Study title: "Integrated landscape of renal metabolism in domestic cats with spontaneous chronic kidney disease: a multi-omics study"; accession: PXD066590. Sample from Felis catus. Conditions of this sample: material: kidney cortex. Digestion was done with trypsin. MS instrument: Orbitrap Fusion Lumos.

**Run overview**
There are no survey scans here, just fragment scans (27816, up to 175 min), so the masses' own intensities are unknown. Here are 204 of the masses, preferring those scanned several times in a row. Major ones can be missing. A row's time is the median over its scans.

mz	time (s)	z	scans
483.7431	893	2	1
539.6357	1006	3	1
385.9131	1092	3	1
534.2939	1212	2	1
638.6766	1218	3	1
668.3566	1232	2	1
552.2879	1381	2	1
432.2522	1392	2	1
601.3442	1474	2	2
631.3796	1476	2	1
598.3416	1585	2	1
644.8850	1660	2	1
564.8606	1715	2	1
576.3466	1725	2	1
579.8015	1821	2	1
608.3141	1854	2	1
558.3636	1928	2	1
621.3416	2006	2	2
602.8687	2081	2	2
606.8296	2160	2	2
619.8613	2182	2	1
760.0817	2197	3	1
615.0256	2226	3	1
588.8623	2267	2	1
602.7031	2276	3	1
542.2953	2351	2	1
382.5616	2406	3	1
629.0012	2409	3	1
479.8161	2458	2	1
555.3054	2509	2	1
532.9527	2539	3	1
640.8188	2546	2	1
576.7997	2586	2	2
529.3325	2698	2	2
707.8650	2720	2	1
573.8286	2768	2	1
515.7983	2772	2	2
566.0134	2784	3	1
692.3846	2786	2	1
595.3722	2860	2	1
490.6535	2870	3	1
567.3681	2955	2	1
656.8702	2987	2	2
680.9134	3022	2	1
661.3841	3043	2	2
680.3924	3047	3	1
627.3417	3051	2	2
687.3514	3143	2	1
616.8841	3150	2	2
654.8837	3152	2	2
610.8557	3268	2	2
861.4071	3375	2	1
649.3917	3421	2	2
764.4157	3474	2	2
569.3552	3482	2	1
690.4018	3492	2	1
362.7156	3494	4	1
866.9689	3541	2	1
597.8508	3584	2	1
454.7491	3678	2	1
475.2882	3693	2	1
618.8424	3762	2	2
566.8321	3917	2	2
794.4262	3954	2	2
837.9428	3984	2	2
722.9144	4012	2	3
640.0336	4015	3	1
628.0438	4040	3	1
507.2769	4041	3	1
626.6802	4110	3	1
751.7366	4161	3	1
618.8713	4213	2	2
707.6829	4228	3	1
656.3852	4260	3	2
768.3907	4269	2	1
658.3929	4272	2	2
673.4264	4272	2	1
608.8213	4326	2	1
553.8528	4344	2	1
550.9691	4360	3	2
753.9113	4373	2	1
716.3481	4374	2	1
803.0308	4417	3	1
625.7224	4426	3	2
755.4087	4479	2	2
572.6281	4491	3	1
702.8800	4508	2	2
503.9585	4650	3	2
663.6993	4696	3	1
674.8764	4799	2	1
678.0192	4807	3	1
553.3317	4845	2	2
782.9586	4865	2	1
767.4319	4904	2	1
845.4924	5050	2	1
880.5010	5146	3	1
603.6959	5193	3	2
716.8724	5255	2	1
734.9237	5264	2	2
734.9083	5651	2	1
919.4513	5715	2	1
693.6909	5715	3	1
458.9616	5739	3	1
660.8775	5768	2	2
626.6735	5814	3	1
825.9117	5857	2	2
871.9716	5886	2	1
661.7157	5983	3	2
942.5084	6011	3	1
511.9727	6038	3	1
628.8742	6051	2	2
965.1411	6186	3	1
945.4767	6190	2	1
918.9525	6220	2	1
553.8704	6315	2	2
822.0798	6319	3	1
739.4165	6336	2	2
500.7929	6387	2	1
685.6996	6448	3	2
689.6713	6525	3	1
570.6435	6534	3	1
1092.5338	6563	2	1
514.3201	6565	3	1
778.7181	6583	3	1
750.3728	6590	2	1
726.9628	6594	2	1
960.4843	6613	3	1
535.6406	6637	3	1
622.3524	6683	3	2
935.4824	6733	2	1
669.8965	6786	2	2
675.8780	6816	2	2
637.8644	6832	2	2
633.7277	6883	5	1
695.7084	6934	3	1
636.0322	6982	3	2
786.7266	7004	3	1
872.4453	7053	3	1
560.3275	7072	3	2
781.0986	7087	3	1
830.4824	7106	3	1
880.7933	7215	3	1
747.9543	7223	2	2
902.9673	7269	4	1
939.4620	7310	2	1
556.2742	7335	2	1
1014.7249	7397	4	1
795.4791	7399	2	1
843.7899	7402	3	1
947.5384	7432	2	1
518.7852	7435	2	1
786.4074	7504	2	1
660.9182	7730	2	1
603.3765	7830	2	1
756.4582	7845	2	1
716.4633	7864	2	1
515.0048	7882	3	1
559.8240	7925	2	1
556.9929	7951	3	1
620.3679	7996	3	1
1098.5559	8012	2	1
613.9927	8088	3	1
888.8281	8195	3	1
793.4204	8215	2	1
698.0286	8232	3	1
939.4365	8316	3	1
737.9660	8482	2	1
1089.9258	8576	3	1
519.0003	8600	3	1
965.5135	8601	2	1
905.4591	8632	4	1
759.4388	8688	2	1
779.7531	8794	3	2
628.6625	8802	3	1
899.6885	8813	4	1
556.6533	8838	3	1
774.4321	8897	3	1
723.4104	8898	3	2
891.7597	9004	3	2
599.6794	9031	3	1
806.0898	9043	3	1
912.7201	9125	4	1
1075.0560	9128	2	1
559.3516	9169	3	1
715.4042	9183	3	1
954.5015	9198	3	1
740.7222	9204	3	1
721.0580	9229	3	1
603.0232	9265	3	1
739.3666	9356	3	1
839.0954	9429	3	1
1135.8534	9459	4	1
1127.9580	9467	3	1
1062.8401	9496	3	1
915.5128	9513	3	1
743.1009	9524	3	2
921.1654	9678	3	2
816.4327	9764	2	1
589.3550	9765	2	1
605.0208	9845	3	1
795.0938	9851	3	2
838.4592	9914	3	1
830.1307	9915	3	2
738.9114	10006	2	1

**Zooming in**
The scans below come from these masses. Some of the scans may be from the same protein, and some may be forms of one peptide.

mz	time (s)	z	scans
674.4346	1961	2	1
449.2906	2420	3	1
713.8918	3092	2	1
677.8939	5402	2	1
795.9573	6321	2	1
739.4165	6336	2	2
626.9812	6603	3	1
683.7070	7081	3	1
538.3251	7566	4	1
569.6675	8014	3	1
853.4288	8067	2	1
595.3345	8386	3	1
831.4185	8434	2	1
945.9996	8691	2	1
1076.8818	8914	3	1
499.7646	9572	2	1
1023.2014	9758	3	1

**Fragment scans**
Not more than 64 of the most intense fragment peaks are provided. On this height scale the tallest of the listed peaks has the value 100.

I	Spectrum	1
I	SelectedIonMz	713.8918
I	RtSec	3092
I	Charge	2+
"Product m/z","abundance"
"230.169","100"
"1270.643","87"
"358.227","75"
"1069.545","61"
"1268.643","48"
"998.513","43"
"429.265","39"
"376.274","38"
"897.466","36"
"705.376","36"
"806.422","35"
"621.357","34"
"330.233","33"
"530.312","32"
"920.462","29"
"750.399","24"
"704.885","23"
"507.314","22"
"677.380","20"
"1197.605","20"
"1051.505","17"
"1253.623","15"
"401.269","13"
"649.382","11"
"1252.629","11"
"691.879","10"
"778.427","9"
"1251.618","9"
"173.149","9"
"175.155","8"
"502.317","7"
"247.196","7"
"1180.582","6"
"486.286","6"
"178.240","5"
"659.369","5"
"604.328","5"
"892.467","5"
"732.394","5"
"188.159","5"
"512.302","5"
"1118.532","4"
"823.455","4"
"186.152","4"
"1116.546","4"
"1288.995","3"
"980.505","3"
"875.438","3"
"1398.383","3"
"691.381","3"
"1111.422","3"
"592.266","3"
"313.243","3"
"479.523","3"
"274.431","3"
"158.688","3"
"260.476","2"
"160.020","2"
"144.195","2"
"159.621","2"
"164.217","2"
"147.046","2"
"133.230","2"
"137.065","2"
Matches:
1. [TMT6plex]-QATFENMK[TMT6plex], secure, 99%
Protein: Sulfotransferase (LOC101091113, A0ABI7XJ22)
Annotation:
* 376.274 = y(1) +K[TMT6plex]
* 507.314 = y(2) +M
* 621.357 = y(3) +N
* 750.399 = y(4) +E
* 897.466 = y(5) +F
* 998.513 = y(6) +T
* 1069.545 = y(7) +A
* 358.227 = b(1) +[TMT6plex]-Q
* 429.265 = b(2) +A
* 530.312 = b(3) +T
* 677.380 = b(4) +F
* 806.422 = b(5) +E
* 920.462 = b(6) +N
* 1051.505 = b(7) +M
* 604.328 = y(3)-NH3
* 732.394 = y(4)-H2O
* 980.505 = y(6)-H2O
* 512.302 = b(3)-H2O
* 659.369 = b(4)-H2O
* 330.233 = a(1)
* 401.269 = a(2)
* 502.317 = a(3)
* 649.382 = a(4)
* 778.427 = a(5)
* 892.467 = a(6)
* 704.885 = precursor-H2O 2+
* 705.376 = precursor-NH3 2+
* 230.169 = whole tag

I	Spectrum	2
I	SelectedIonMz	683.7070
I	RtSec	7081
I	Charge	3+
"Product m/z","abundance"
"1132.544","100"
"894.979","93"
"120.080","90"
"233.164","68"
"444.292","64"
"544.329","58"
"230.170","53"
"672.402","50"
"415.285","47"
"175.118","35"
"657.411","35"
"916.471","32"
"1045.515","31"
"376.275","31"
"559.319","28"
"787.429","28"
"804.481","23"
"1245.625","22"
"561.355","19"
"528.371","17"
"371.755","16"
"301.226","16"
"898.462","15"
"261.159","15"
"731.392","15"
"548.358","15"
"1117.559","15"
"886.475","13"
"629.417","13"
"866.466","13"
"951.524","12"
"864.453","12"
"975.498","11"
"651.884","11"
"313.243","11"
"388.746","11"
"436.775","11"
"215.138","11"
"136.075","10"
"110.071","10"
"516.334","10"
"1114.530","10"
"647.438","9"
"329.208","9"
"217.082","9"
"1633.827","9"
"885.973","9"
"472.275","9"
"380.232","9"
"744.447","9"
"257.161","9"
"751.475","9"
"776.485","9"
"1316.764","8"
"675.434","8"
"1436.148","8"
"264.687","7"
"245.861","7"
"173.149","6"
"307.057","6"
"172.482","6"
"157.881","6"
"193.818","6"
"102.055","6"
Matches:
1. FLGK[TMT6plex]ELSEEDLDAVVR, secure, 99%
Protein: Sulfotransferase (LOC101091113, A0ABI7XJ22)
Annotation:
* 175.118 = y(1) +R
* 444.292 = y(4) +AVV
* 559.319 = y(5) +D
* 672.402 = y(6) +L
* 787.429 = y(7) +D
* 916.471 = y(8) +E
* 1045.515 = y(9) +E
* 1132.544 = y(10) +S
* 1245.625 = y(11) +L
* 866.466 = y(13) 2+ +K[TMT6plex]E
* 894.979 = y(14) 2+ +G
* 951.524 = y(15) 2+ +L
* 261.159 = b(2) +FL
* 675.434 = b(4) +GK[TMT6plex]
* 804.481 = b(5) +E
* 257.161 = y(2)-NH3
* 898.462 = y(8)-H2O
* 1114.530 = y(10)-H2O
* 885.973 = y(14)-H2O 2+
* 233.164 = a(2)
* 647.438 = a(4)
* 776.485 = a(5)
* 217.082 = internal-SE
* 415.285 = internal-GK[TMT6plex]
* 528.371 = internal-LGK[TMT6plex]
* 544.329 = internal-GK[TMT6plex]E
* 657.411 = internal-LGK[TMT6plex]E
* 102.055 = imm(E)
* 120.080 = imm(F)
* 230.170 = whole tag
* 886.475 = y(14)-H2O 2+ M+1

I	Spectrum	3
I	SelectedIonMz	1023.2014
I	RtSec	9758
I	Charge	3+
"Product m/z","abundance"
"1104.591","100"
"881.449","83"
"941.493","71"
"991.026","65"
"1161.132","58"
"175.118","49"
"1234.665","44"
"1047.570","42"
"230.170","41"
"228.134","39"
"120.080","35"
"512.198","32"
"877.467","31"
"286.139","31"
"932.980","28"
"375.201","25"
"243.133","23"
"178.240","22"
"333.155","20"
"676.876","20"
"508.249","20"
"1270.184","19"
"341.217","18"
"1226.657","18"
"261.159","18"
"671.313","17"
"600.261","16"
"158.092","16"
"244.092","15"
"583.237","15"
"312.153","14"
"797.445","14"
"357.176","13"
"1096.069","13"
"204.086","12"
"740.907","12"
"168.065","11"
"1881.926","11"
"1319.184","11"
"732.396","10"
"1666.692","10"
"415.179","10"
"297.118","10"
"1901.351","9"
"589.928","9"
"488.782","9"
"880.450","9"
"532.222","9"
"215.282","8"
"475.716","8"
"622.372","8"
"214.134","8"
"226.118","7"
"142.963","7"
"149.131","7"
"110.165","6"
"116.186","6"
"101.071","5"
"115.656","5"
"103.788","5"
Matches:
1. GDLENAFLNLVQC[Carbamidomethyl]IQNK[TMT6plex]PLYFADR, secure, 99%
Protein: Annexin (ANXA2, A0ABI8A2I2)
Annotation:
* 175.118 = y(1) +R
* 508.249 = y(4) +FAD
* 671.313 = y(5) +Y
* 881.449 = y(7) +PL
* 676.876 = y(9) 2+ +NK[TMT6plex]
* 740.907 = y(10) 2+ +Q
* 797.445 = y(11) 2+ +I
* 877.467 = y(12) 2+ +C[Carbamidomethyl]
* 941.493 = y(13) 2+ +Q
* 991.026 = y(14) 2+ +V
* 1047.570 = y(15) 2+ +L
* 1104.591 = y(16) 2+ +N
* 1161.132 = y(17) 2+ +L
* 1234.665 = y(18) 2+ +F
* 1270.184 = y(19) 2+ +A
* 286.139 = b(3) +GDL
* 415.179 = b(4) +E
* 600.261 = b(6) +NA
* 158.092 = y(1)-NH3
* 732.396 = y(10)-NH3 2+
* 932.980 = y(13)-NH3 2+
* 1096.069 = y(16)-NH3 2+
* 512.198 = b(5)-NH3
* 583.237 = b(6)-NH3
* 228.134 = internal-LN
* 243.133 = internal-LE
* 244.092 = internal-EN
* 261.159 = internal-FL
* 333.155 = internal-NAF
* 341.217 = internal-LNL
* 357.176 = internal-LEN
* 375.201 = internal-FLN
* 101.071 = imm(Q)
* 120.080 = imm(F)
* 230.170 = whole tag

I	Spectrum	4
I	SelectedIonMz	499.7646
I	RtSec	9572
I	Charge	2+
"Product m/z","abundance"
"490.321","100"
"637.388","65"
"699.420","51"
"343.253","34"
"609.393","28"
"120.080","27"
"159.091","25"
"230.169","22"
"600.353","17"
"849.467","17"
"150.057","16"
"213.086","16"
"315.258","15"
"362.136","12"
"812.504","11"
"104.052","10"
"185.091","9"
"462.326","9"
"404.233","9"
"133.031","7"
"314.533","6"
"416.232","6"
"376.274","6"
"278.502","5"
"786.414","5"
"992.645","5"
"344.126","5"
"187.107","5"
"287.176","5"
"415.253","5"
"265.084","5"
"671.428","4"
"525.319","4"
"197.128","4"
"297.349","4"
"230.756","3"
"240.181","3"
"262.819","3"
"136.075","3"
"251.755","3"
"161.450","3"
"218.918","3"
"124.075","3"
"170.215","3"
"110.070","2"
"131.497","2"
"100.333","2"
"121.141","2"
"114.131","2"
Matches: no peptide assigned

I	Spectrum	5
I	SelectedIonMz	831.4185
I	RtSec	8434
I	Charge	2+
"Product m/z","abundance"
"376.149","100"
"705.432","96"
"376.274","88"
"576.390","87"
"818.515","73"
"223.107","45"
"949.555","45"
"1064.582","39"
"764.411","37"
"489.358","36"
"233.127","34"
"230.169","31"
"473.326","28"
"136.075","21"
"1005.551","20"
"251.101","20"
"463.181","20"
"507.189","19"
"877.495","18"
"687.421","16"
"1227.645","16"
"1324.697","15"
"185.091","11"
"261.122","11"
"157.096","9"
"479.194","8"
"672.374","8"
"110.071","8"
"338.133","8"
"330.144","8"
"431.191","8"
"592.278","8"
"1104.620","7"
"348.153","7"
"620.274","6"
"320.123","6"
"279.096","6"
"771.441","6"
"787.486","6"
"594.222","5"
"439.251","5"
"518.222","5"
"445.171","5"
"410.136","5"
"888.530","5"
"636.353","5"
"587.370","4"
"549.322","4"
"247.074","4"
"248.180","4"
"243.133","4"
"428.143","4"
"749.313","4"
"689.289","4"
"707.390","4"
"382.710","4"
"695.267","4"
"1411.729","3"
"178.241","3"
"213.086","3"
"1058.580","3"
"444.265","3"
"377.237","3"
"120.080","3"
Matches:
1. SYSPYDMLESIK[TMT6plex], secure, 99%
Protein: Annexin (ANXA2, A0ABI8A2I2)
Annotation:
* 376.274 = y(1) +K[TMT6plex]
* 489.358 = y(2) +I
* 576.390 = y(3) +S
* 705.432 = y(4) +E
* 818.515 = y(5) +L
* 949.555 = y(6) +M
* 1064.582 = y(7) +D
* 1227.645 = y(8) +Y
* 1324.697 = y(9) +P
* 1411.729 = y(10) +S
* 251.101 = b(2) +SY
* 338.133 = b(3) +S
* 687.421 = y(4)-H2O
* 320.123 = b(3)-H2O
* 695.267 = b(6)-H2O
* 223.107 = a(2)
* 157.096 = internal-SP-CO
* 185.091 = internal-SP
* 233.127 = internal-PY-CO
* 243.133 = internal-LE
* 247.074 = internal-DM
* 261.122 = internal-PY
* 279.096 = internal-YD
* 330.144 = internal-YSP-H2O
* 348.153 = internal-YSP
* 376.149 = internal-PYD
* 410.136 = internal-YDM
* 463.181 = internal-SPYD
* 507.189 = internal-PYDM
* 620.274 = internal-PYDML
* 749.313 = internal-PYDMLE
* 136.075 = imm(Y)
* 230.169 = whole tag

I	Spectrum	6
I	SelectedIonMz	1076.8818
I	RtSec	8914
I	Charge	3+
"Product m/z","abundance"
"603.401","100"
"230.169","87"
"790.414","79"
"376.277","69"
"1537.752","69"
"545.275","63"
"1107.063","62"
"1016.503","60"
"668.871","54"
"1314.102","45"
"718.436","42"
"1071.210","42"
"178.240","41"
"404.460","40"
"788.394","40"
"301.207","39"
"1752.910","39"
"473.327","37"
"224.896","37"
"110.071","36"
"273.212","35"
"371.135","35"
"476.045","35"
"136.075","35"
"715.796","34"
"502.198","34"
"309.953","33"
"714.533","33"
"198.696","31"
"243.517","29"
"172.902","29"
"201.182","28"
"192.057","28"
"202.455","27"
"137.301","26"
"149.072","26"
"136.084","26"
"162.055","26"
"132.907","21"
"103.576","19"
Matches:
1. [TMT6plex]-AEDGSVIDYELIDQDARDLYDAGVK[TMT6plex], probable, 90%
Protein: Annexin (ANXA2, A0ABI8A2I2)
Annotation:
* 376.277 = y(1) +K[TMT6plex]
* 603.401 = y(4) +AGV
* 668.871 = y(10) 2+
* 790.414 = y(12) 2+ +QD
* 1107.063 = y(17) 2+
* 301.207 = b(1) +[TMT6plex]-A
* 545.275 = b(3) +ED
* 788.394 = b(6) +GSV
* 1016.503 = b(8) +ID
* 273.212 = a(1)
* 1071.210 = precursor-NH3 3+
* 136.075 = imm(Y)
* 230.169 = whole tag

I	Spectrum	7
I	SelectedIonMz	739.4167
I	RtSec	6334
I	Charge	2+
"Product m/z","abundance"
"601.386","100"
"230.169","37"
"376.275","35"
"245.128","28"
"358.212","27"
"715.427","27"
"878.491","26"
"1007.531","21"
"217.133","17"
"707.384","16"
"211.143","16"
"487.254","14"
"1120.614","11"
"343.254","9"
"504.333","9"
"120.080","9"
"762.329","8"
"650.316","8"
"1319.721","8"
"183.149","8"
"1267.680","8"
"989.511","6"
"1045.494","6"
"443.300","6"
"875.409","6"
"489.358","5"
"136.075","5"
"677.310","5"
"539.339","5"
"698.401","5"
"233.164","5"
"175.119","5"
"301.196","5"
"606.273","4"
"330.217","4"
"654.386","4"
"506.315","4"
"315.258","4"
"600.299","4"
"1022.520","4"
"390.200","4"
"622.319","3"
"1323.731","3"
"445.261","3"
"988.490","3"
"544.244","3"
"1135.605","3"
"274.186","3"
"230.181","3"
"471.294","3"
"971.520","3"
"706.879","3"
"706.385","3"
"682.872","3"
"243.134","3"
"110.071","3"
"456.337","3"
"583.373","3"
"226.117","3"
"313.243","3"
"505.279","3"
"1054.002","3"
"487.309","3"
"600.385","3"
Matches:
1. IPFIEYNPQK[TMT6plex], secure, 99%
Protein: Sulfotransferase (LOC101091113, A0ABI7XJ22)
Annotation:
* 376.275 = y(1) +K[TMT6plex]
* 504.333 = y(2) +Q
* 601.386 = y(3) +P
* 715.427 = y(4) +N
* 878.491 = y(5) +Y
* 1007.531 = y(6) +E
* 1120.614 = y(7) +I
* 1267.680 = y(8) +F
* 682.872 = y(9) 2+ +P
* 211.143 = b(2) +IP
* 358.212 = b(3) +F
* 471.294 = b(4) +I
* 487.309 = y(2)-NH3
* 583.373 = y(3)-H2O
* 698.401 = y(4)-NH3
* 183.149 = a(2)
* 330.217 = a(3)
* 443.300 = a(4)
* 217.133 = internal-PF-CO
* 226.117 = internal-PQ
* 243.134 = internal-IE
* 245.128 = internal-PF
* 390.200 = internal-FIE
* 487.254 = internal-PFIE
* 650.316 = internal-PFIEY
* 120.080 = imm(F)
* 136.075 = imm(Y)
* 230.169 = whole tag

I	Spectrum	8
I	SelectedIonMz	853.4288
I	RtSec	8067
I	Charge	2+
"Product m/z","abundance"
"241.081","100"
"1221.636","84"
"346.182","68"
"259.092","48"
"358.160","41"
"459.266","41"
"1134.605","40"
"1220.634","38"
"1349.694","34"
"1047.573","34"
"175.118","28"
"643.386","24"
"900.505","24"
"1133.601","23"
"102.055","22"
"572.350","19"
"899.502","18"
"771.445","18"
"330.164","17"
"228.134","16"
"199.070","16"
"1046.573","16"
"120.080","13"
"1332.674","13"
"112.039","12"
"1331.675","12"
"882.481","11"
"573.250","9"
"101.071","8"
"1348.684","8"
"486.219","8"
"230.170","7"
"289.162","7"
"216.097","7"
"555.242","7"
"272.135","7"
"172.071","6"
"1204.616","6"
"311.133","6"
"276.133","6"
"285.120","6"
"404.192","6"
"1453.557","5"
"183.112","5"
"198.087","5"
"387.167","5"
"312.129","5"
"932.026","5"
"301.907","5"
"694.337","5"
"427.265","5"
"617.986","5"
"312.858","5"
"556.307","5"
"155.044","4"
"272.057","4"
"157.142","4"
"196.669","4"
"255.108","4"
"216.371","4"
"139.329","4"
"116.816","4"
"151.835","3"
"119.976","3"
Matches:
1. [Acetyl]-SEVQSSFQQALIGNR, secure, 99%
Protein: Sulfotransferase (LOC101091113, A0ABI7XJ22)
Annotation:
* 175.118 = y(1) +R
* 289.162 = y(2) +N
* 346.182 = y(3) +G
* 459.266 = y(4) +I
* 572.350 = y(5) +L
* 643.386 = y(6) +A
* 771.445 = y(7) +Q
* 899.502 = y(8) +Q
* 1046.573 = y(9) +F
* 1133.601 = y(10) +S
* 1220.634 = y(11) +S
* 1348.684 = y(12) +Q
* 259.092 = b(2) +[Acetyl]-SE
* 358.160 = b(3) +V
* 486.219 = b(4) +Q
* 573.250 = b(5) +S
* 272.135 = y(2)-NH3
* 882.481 = y(8)-NH3
* 1331.675 = y(12)-NH3
* 241.081 = b(2)-H2O
* 555.242 = b(5)-H2O
* 102.055 = a(1)
* 330.164 = a(3)
* 172.071 = internal-GN
* 198.087 = internal-QS-H2O
* 216.097 = internal-QS
* 228.134 = internal-VQ
* 276.133 = internal-FQ
* 404.192 = internal-FQQ
* 101.071 = imm(Q)
* 120.080 = imm(F)
* 1332.674 = y(12)-NH3 M+1

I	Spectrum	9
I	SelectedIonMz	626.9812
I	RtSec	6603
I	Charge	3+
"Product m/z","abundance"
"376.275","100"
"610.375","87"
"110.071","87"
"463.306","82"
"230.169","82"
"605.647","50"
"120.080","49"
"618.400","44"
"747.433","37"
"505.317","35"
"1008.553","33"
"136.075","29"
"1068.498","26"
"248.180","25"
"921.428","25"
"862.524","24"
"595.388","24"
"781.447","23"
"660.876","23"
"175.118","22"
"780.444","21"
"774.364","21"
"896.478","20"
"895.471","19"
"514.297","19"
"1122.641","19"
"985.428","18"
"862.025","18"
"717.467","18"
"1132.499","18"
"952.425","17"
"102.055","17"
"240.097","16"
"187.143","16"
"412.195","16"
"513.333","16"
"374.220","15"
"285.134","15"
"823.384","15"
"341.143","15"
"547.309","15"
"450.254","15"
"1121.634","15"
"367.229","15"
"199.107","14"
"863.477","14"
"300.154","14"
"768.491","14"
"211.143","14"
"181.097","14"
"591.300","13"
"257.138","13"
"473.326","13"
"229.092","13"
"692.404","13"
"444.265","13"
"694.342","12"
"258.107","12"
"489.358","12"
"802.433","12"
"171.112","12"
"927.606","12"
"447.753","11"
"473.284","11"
Matches:
1. [TMT6plex]-DVM[Oxidation]C[Carbamidomethyl]SFFHFSK[TMT6plex], probable, 95%
Protein: Sulfotransferase (LOC101091113, A0ABI7XJ22)
Annotation:
* 376.275 = y(1) +K[TMT6plex]
* 463.306 = y(2) +S
* 610.375 = y(3) +F
* 747.433 = y(4) +H
* 374.220 = y(4) 2+
* 447.753 = y(5) 2+ +F
* 444.265 = b(2) +[TMT6plex]-DV
* 591.300 = b(3) +M[Oxidation]
* 985.428 = b(6) +C[Carbamidomethyl]SF
* 1132.499 = b(7) +F
* 774.364 = b(5)-CH4SO
* 921.428 = b(6)-CH4SO
* 1068.498 = b(7)-CH4SO
* 605.647 = precursor-CH4SO 3+
* 110.071 = imm(H)
* 120.080 = imm(F)
* 230.169 = whole tag

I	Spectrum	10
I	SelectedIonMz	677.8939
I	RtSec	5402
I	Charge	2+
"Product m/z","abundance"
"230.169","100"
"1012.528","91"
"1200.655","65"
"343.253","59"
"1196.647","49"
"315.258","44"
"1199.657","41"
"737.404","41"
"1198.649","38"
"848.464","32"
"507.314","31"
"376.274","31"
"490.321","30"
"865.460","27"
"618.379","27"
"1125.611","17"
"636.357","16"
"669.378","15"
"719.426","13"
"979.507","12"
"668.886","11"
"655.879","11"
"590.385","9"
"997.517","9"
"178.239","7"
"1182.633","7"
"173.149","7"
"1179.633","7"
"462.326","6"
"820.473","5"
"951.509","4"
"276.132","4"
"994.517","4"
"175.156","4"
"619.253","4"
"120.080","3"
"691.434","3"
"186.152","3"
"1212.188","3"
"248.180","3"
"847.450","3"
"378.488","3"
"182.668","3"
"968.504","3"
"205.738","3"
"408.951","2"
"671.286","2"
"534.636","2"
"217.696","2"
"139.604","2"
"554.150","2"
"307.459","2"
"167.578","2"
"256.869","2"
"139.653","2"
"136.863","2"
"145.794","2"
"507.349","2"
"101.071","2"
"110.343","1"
Matches:
1. [TMT6plex]-IFQTEMK[TMT6plex], secure, 99%
Protein: Sulfotransferase (LOC101091113, A0ABI7XJ22)
Annotation:
* 376.274 = y(1) +K[TMT6plex]
* 507.314 = y(2) +M
* 636.357 = y(3) +E
* 737.404 = y(4) +T
* 865.460 = y(5) +Q
* 1012.528 = y(6) +F
* 343.253 = b(1) +[TMT6plex]-I
* 490.321 = b(2) +F
* 618.379 = b(3) +Q
* 719.426 = b(4) +T
* 848.464 = b(5) +E
* 979.507 = b(6) +M
* 847.450 = y(5)-H2O
* 994.517 = y(6)-H2O
* 315.258 = a(1)
* 462.326 = a(2)
* 590.385 = a(3)
* 691.434 = a(4)
* 820.473 = a(5)
* 951.509 = a(6)
* 668.886 = precursor-H2O 2+
* 669.378 = precursor-NH3 2+
* 276.132 = internal-FQ
* 101.071 = imm(Q)
* 120.080 = imm(F)
* 230.169 = whole tag

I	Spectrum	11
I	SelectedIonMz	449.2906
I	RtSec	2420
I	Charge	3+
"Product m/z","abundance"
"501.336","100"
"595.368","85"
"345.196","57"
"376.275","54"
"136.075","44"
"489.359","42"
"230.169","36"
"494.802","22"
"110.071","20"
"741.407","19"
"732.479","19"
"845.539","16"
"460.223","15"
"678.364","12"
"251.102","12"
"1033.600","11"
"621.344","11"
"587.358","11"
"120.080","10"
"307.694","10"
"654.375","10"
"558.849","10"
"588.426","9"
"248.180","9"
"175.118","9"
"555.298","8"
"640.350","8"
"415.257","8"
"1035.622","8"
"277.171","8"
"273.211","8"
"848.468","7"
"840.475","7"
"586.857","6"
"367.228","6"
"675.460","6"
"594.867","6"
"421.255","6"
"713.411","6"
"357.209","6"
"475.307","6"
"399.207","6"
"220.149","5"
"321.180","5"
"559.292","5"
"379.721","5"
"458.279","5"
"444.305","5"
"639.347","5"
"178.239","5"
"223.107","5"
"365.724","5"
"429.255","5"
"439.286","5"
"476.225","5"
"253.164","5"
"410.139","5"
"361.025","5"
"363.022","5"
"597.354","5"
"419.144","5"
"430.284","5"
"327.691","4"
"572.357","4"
Matches:
1. [TMT6plex]-DLRGSVLK[TMT6plex], secure, 99%
Protein: Sulfotransferase (LOC101091113, A0ABI7XJ22)
Annotation:
* 376.275 = y(1) +K[TMT6plex]
* 489.359 = y(2) +L
* 588.426 = y(3) +V
* 675.460 = y(4) +S
* 732.479 = y(5) +G
* 501.336 = y(7) 2+ +LR
* 345.196 = b(1) +[TMT6plex]-D
* 458.279 = b(2) +L
* 307.694 = b(3) 2+ +R
* 379.721 = b(5) 2+ +GS
* 429.255 = b(6) 2+ +V
* 597.354 = b(3)-NH3
* 654.375 = b(4)-NH3
* 327.691 = b(4)-NH3 2+
* 741.407 = b(5)-NH3
* 840.475 = b(6)-NH3
* 430.284 = a(2)
* 230.169 = whole tag
Probably co-isolated: [TMT6plex]-IYDGLGVHSR (3+), giving y(1) 175.118, y(3) 399.207, y(5) 555.298, b(3) 621.344, b(4) 678.364, b(6) 848.468

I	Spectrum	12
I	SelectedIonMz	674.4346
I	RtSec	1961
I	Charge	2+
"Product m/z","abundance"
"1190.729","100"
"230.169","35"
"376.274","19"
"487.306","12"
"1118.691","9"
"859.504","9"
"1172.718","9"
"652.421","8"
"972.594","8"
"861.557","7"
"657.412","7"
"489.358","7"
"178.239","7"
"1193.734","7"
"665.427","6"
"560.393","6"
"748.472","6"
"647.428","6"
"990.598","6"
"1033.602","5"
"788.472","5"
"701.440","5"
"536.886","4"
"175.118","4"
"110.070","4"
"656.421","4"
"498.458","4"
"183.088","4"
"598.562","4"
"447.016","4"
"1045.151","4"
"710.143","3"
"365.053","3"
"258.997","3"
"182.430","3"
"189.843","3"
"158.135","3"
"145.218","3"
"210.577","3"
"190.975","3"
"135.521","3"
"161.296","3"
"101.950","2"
Matches:
1. K[TMT6plex]ELTSALK[TMT6plex], uncertain, 55%
2. [TMT6plex]-KELTSALK[TMT6plex], uncertain, 40%
Same sequence; the site is what is uncertain.
Protein: Annexin (ANXA2, A0ABI8A2I2)
Annotation for the leading candidate:
* 376.274 = y(1) +K[TMT6plex]
* 489.358 = y(2) +L
* 560.393 = y(3) +A
* 647.428 = y(4) +S
* 748.472 = y(5) +T
* 861.557 = y(6) +L
* 990.598 = y(7) +E
* 487.306 = b(2) +K[TMT6plex]E
* 701.440 = b(4) +LT
* 788.472 = b(5) +S
* 859.504 = b(6) +A
* 972.594 = b(7) +L
* 665.427 = precursor-H2O 2+
* 230.169 = whole tag

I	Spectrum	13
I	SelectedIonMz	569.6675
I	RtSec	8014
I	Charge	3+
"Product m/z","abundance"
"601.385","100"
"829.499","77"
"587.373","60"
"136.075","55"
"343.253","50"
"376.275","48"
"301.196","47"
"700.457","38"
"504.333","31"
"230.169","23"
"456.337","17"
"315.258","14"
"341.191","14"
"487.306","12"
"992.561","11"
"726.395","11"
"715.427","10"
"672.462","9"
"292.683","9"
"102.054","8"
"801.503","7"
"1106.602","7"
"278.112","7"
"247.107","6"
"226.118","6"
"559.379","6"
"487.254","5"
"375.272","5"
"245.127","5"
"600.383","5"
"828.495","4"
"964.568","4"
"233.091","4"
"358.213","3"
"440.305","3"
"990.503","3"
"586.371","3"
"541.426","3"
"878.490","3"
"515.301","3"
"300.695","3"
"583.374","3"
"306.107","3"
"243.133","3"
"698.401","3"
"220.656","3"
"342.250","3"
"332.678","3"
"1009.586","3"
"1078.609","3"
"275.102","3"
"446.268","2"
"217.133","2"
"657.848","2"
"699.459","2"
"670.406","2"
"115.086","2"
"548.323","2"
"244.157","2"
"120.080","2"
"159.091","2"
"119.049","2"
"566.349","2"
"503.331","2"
Against scan 7, this peptide measures about 229.16 Da heavier. Recurring here: scan 7's y(1), y(2), y(3), y(4) and y(5). Shifted by that mass: that scan's b(2) to 440.305, b(3) to 587.373, b(4) to 700.457.
Matches:
1. [TMT6plex]-IPFIEYNPQK[TMT6plex], secure, 99%
Protein: Sulfotransferase (LOC101091113, A0ABI7XJ22)
Annotation:
* 376.275 = y(1) +K[TMT6plex]
* 504.333 = y(2) +Q
* 601.385 = y(3) +P
* 301.196 = y(3) 2+
* 715.427 = y(4) +N
* 878.490 = y(5) +Y
* 343.253 = b(1) +[TMT6plex]-I
* 440.305 = b(2) +P
* 587.373 = b(3) +F
* 700.457 = b(4) +I
* 829.499 = b(5) +E
* 992.561 = b(6) +Y
* 1106.602 = b(7) +N
* 487.306 = y(2)-NH3
* 244.157 = y(2)-NH3 2+
* 583.374 = y(3)-H2O
* 292.683 = y(3)-NH3 2+
* 698.401 = y(4)-NH3
* 990.503 = y(6)-NH3
* 315.258 = a(1)
* 559.379 = a(3)
* 672.462 = a(4)
* 801.503 = a(5)
* 964.568 = a(6)
* 1078.609 = a(7)
* 217.133 = internal-PF-CO
* 226.118 = internal-PQ
* 243.133 = internal-IE
* 245.127 = internal-PF
* 278.112 = internal-YN
* 358.213 = internal-PFI
* 487.254 = internal-PFIE
* 102.054 = imm(E)
* 120.080 = imm(F)
* 136.075 = imm(Y)
* 230.169 = whole tag

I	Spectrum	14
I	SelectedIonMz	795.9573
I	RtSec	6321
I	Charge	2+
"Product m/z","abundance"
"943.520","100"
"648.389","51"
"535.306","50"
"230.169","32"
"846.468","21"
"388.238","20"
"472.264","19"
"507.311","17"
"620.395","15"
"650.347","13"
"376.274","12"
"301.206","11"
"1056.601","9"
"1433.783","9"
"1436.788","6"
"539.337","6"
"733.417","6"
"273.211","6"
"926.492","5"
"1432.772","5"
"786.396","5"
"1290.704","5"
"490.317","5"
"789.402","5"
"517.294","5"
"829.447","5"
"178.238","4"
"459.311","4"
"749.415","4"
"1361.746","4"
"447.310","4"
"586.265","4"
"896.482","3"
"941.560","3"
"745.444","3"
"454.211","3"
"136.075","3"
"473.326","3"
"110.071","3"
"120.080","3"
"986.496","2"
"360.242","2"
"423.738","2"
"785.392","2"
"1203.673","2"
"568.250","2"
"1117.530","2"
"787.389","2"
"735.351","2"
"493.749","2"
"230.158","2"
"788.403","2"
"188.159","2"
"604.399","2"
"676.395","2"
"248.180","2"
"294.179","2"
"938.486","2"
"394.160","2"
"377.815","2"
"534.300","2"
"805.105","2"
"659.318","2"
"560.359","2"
Matches:
1. [TMT6plex]-ASFLPPVC[Carbamidomethyl]NK[TMT6plex], secure, 99%
Protein: 3-hydroxyanthranilate 3,4-dioxygenase (HAAO, A0ABI7XLV2)
Annotation:
* 376.274 = y(1) +K[TMT6plex]
* 490.317 = y(2) +N
* 650.347 = y(3) +C[Carbamidomethyl]
* 749.415 = y(4) +V
* 846.468 = y(5) +P
* 423.738 = y(5) 2+
* 943.520 = y(6) +P
* 472.264 = y(6) 2+
* 1056.601 = y(7) +L
* 1203.673 = y(8) +F
* 1290.704 = y(9) +S
* 301.206 = b(1) +[TMT6plex]-A
* 388.238 = b(2) +S
* 535.306 = b(3) +F
* 648.389 = b(4) +L
* 745.444 = b(5) +P
* 941.560 = b(7) +PV
* 829.447 = y(5)-NH3
* 926.492 = y(6)-NH3
* 517.294 = b(3)-H2O
* 273.211 = a(1)
* 360.242 = a(2)
* 507.311 = a(3)
* 620.395 = a(4)
* 294.179 = internal-PPV
* 454.211 = internal-PPVC[Carbamidomethyl]
* 568.250 = internal-PPVC[Carbamidomethyl]N
* 120.080 = imm(F)
* 230.169 = whole tag

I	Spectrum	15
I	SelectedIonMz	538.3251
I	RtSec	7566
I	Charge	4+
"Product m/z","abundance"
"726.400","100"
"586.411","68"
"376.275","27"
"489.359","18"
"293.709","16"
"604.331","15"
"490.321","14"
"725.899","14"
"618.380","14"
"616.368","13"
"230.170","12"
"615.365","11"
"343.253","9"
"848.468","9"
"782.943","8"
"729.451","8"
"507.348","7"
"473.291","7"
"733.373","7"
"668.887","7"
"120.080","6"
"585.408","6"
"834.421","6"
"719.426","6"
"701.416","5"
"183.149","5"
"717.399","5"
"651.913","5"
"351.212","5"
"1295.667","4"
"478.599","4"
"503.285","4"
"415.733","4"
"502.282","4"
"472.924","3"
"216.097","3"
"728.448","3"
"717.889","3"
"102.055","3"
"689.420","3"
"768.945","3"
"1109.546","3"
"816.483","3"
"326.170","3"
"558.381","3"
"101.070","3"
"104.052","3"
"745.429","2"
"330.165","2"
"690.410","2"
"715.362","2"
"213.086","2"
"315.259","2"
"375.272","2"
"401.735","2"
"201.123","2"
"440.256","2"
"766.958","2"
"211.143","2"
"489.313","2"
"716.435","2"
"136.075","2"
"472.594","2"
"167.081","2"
Relative to scan 10, the neutral mass is about 795.50 Da heavier. Shared peaks include scan 10's b(1), b(2), b(3), b(4), b(5) and y(1).
Matches:
1. [TMT6plex]-IFQTEMK[TMT6plex]DIPLK[TMT6plex], secure, 99%
Protein: Sulfotransferase (LOC101091113, A0ABI7XJ22)
Annotation:
* 376.275 = y(1) +K[TMT6plex]
* 489.359 = y(2) +L
* 586.411 = y(3) +P
* 293.709 = y(3) 2+
* 651.913 = y(7) 2+
* 716.435 = y(8) 2+ +E
* 766.958 = y(9) 2+ +T
* 343.253 = b(1) +[TMT6plex]-I
* 490.321 = b(2) +F
* 618.380 = b(3) +Q
* 719.426 = b(4) +T
* 848.468 = b(5) +E
* 668.887 = b(7) 2+ +MK[TMT6plex]
* 726.400 = b(8) 2+ +D
* 782.943 = b(9) 2+ +I
* 701.416 = b(4)-H2O
* 717.399 = b(8)-H2O 2+
* 717.889 = b(8)-NH3 2+
* 315.259 = a(1)
* 183.149 = internal-IP-CO
* 211.143 = internal-IP
* 326.170 = internal-DIP
* 473.291 = internal-K[TMT6plex]D
* 604.331 = internal-MK[TMT6plex]D
* 733.373 = internal-EMK[TMT6plex]D
* 101.070 = imm(Q)
* 102.055 = imm(E)
* 104.052 = imm(M)
* 120.080 = imm(F)
* 230.170 = whole tag

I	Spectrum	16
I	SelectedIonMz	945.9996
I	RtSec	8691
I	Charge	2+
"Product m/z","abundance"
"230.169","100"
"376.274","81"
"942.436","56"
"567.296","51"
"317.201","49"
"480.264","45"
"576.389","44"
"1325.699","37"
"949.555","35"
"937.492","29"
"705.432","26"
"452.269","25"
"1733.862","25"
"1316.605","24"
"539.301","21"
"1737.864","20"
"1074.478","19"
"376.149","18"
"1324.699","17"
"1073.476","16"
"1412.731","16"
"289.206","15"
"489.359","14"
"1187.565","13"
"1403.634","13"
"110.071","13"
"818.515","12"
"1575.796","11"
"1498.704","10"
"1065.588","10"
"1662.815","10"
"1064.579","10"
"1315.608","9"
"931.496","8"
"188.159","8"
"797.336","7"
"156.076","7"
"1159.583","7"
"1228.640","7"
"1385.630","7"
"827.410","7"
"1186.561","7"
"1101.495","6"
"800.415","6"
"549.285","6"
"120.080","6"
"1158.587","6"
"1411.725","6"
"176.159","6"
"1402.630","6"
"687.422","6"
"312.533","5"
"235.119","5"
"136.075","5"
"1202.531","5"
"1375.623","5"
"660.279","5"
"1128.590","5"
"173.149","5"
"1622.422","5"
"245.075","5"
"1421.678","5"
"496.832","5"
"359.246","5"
Against scan 5, this peptide measures about 229.16 Da heavier. The peaks in common include scan 5's y(2), y(3), y(4), y(5), y(6), y(7), y(9) and y(10). Shifted by that mass: that scan's b(2) to 480.264, b(3) to 567.296.
Matches:
1. [TMT6plex]-SYSPYDMLESIK[TMT6plex], secure, 99%
Protein: Annexin (ANXA2, A0ABI8A2I2)
Annotation:
* 376.274 = y(1) +K[TMT6plex]
* 489.359 = y(2) +I
* 576.389 = y(3) +S
* 705.432 = y(4) +E
* 818.515 = y(5) +L
* 949.555 = y(6) +M
* 1064.579 = y(7) +D
* 1324.699 = y(9) +PY
* 1411.725 = y(10) +S
* 317.201 = b(1) +[TMT6plex]-S
* 480.264 = b(2) +Y
* 567.296 = b(3) +S
* 827.410 = b(5) +PY
* 942.436 = b(6) +D
* 1073.476 = b(7) +M
* 1186.561 = b(8) +L
* 1315.608 = b(9) +E
* 1402.630 = b(10) +S
* 359.246 = y(1)-NH3
* 687.422 = y(4)-H2O
* 549.285 = b(3)-H2O
* 289.206 = a(1)
* 452.269 = a(2)
* 539.301 = a(3)
* 376.149 = internal-PYD
* 136.075 = imm(Y)
* 230.169 = whole tag
* 1065.588 = y(7) M+1
* 1074.478 = b(7) M+1

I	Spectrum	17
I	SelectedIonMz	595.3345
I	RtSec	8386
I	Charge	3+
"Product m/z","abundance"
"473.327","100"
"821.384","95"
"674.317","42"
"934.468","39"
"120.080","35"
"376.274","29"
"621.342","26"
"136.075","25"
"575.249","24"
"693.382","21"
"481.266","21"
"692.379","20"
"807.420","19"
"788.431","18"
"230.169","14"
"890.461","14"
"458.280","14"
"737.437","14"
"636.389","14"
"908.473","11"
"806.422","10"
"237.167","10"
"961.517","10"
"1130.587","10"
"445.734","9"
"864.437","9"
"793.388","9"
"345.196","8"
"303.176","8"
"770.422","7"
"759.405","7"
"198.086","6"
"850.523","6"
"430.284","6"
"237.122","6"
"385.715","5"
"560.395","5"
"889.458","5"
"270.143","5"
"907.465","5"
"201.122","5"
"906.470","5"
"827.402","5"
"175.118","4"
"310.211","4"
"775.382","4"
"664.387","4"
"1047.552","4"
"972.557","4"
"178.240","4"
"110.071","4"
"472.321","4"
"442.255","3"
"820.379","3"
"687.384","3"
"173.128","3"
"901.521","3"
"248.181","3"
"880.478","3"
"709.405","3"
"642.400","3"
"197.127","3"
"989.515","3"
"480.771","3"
Matches:
1. [TMT6plex]-DDDVFIITYPK[TMT6plex], secure, 99%
Protein: Sulfotransferase (LOC101091113, A0ABI7XJ22)
Annotation:
* 376.274 = y(1) +K[TMT6plex]
* 473.327 = y(2) +P
* 237.167 = y(2) 2+
* 636.389 = y(3) +Y
* 737.437 = y(4) +T
* 850.523 = y(5) +I
* 345.196 = b(1) +[TMT6plex]-D
* 575.249 = b(3) +DD
* 674.317 = b(4) +V
* 821.384 = b(5) +F
* 934.468 = b(6) +I
* 1047.552 = b(7) +I
* 1130.587 = b(8)-H2O
* 793.388 = a(5)
* 906.470 = a(6)
* 120.080 = imm(F)
* 136.075 = imm(Y)
* 230.169 = whole tag

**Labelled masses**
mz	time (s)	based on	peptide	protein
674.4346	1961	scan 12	K[TMT6plex]ELTSALK[TMT6plex] (site uncertain)	ANXA2
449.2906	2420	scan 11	[TMT6plex]-DLRGSVLK[TMT6plex]	Sulfotransferase (A0ABI7XJ22)
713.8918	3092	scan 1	[TMT6plex]-QATFENMK[TMT6plex]	Sulfotransferase (A0ABI7XJ22)
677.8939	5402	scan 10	[TMT6plex]-IFQTEMK[TMT6plex]	Sulfotransferase (A0ABI7XJ22)
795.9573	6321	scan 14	[TMT6plex]-ASFLPPVC[Carbamidomethyl]NK[TMT6plex]	HAAO
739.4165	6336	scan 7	IPFIEYNPQK[TMT6plex]	Sulfotransferase (A0ABI7XJ22)
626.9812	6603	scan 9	[TMT6plex]-DVM[Oxidation]C[Carbamidomethyl]SFFHFSK[TMT6plex]	Sulfotransferase (A0ABI7XJ22)
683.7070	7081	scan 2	FLGK[TMT6plex]ELSEEDLDAVVR	Sulfotransferase (A0ABI7XJ22)
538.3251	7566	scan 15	[TMT6plex]-IFQTEMK[TMT6plex]DIPLK[TMT6plex]	Sulfotransferase (A0ABI7XJ22)
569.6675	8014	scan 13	[TMT6plex]-IPFIEYNPQK[TMT6plex]	Sulfotransferase (A0ABI7XJ22)
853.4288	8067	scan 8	[Acetyl]-SEVQSSFQQALIGNR	Sulfotransferase (A0ABI7XJ22)
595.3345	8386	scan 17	[TMT6plex]-DDDVFIITYPK[TMT6plex]	Sulfotransferase (A0ABI7XJ22)
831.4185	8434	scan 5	SYSPYDMLESIK[TMT6plex]	ANXA2
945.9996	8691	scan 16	[TMT6plex]-SYSPYDMLESIK[TMT6plex]	ANXA2
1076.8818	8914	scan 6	[TMT6plex]-AEDGSVIDYELIDQDARDLYDAGVK[TMT6plex]	ANXA2
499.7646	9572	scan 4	no label	-
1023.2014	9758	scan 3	GDLENAFLNLVQC[Carbamidomethyl]IQNK[TMT6plex]PLYFADR	ANXA2

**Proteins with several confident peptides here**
- Scans 1, 2, 7, 8, 9, 10, 11, 13, 15 and 17: 9 peptides of Sulfotransferase (LOC101091113, A0ABI7XJ22). These scans cover residues 2-16, 53-63, 94-103, 144-154, 208-215, 219-242 and 289-300 of its 308 residues.
- Scans 3, 5, 6, 12 and 16: 4 peptides of Annexin (ANXA2, A0ABI8A2I2). These scans cover residues 109-116, 208-232, 262-273 and 278-301 of its 367 residues.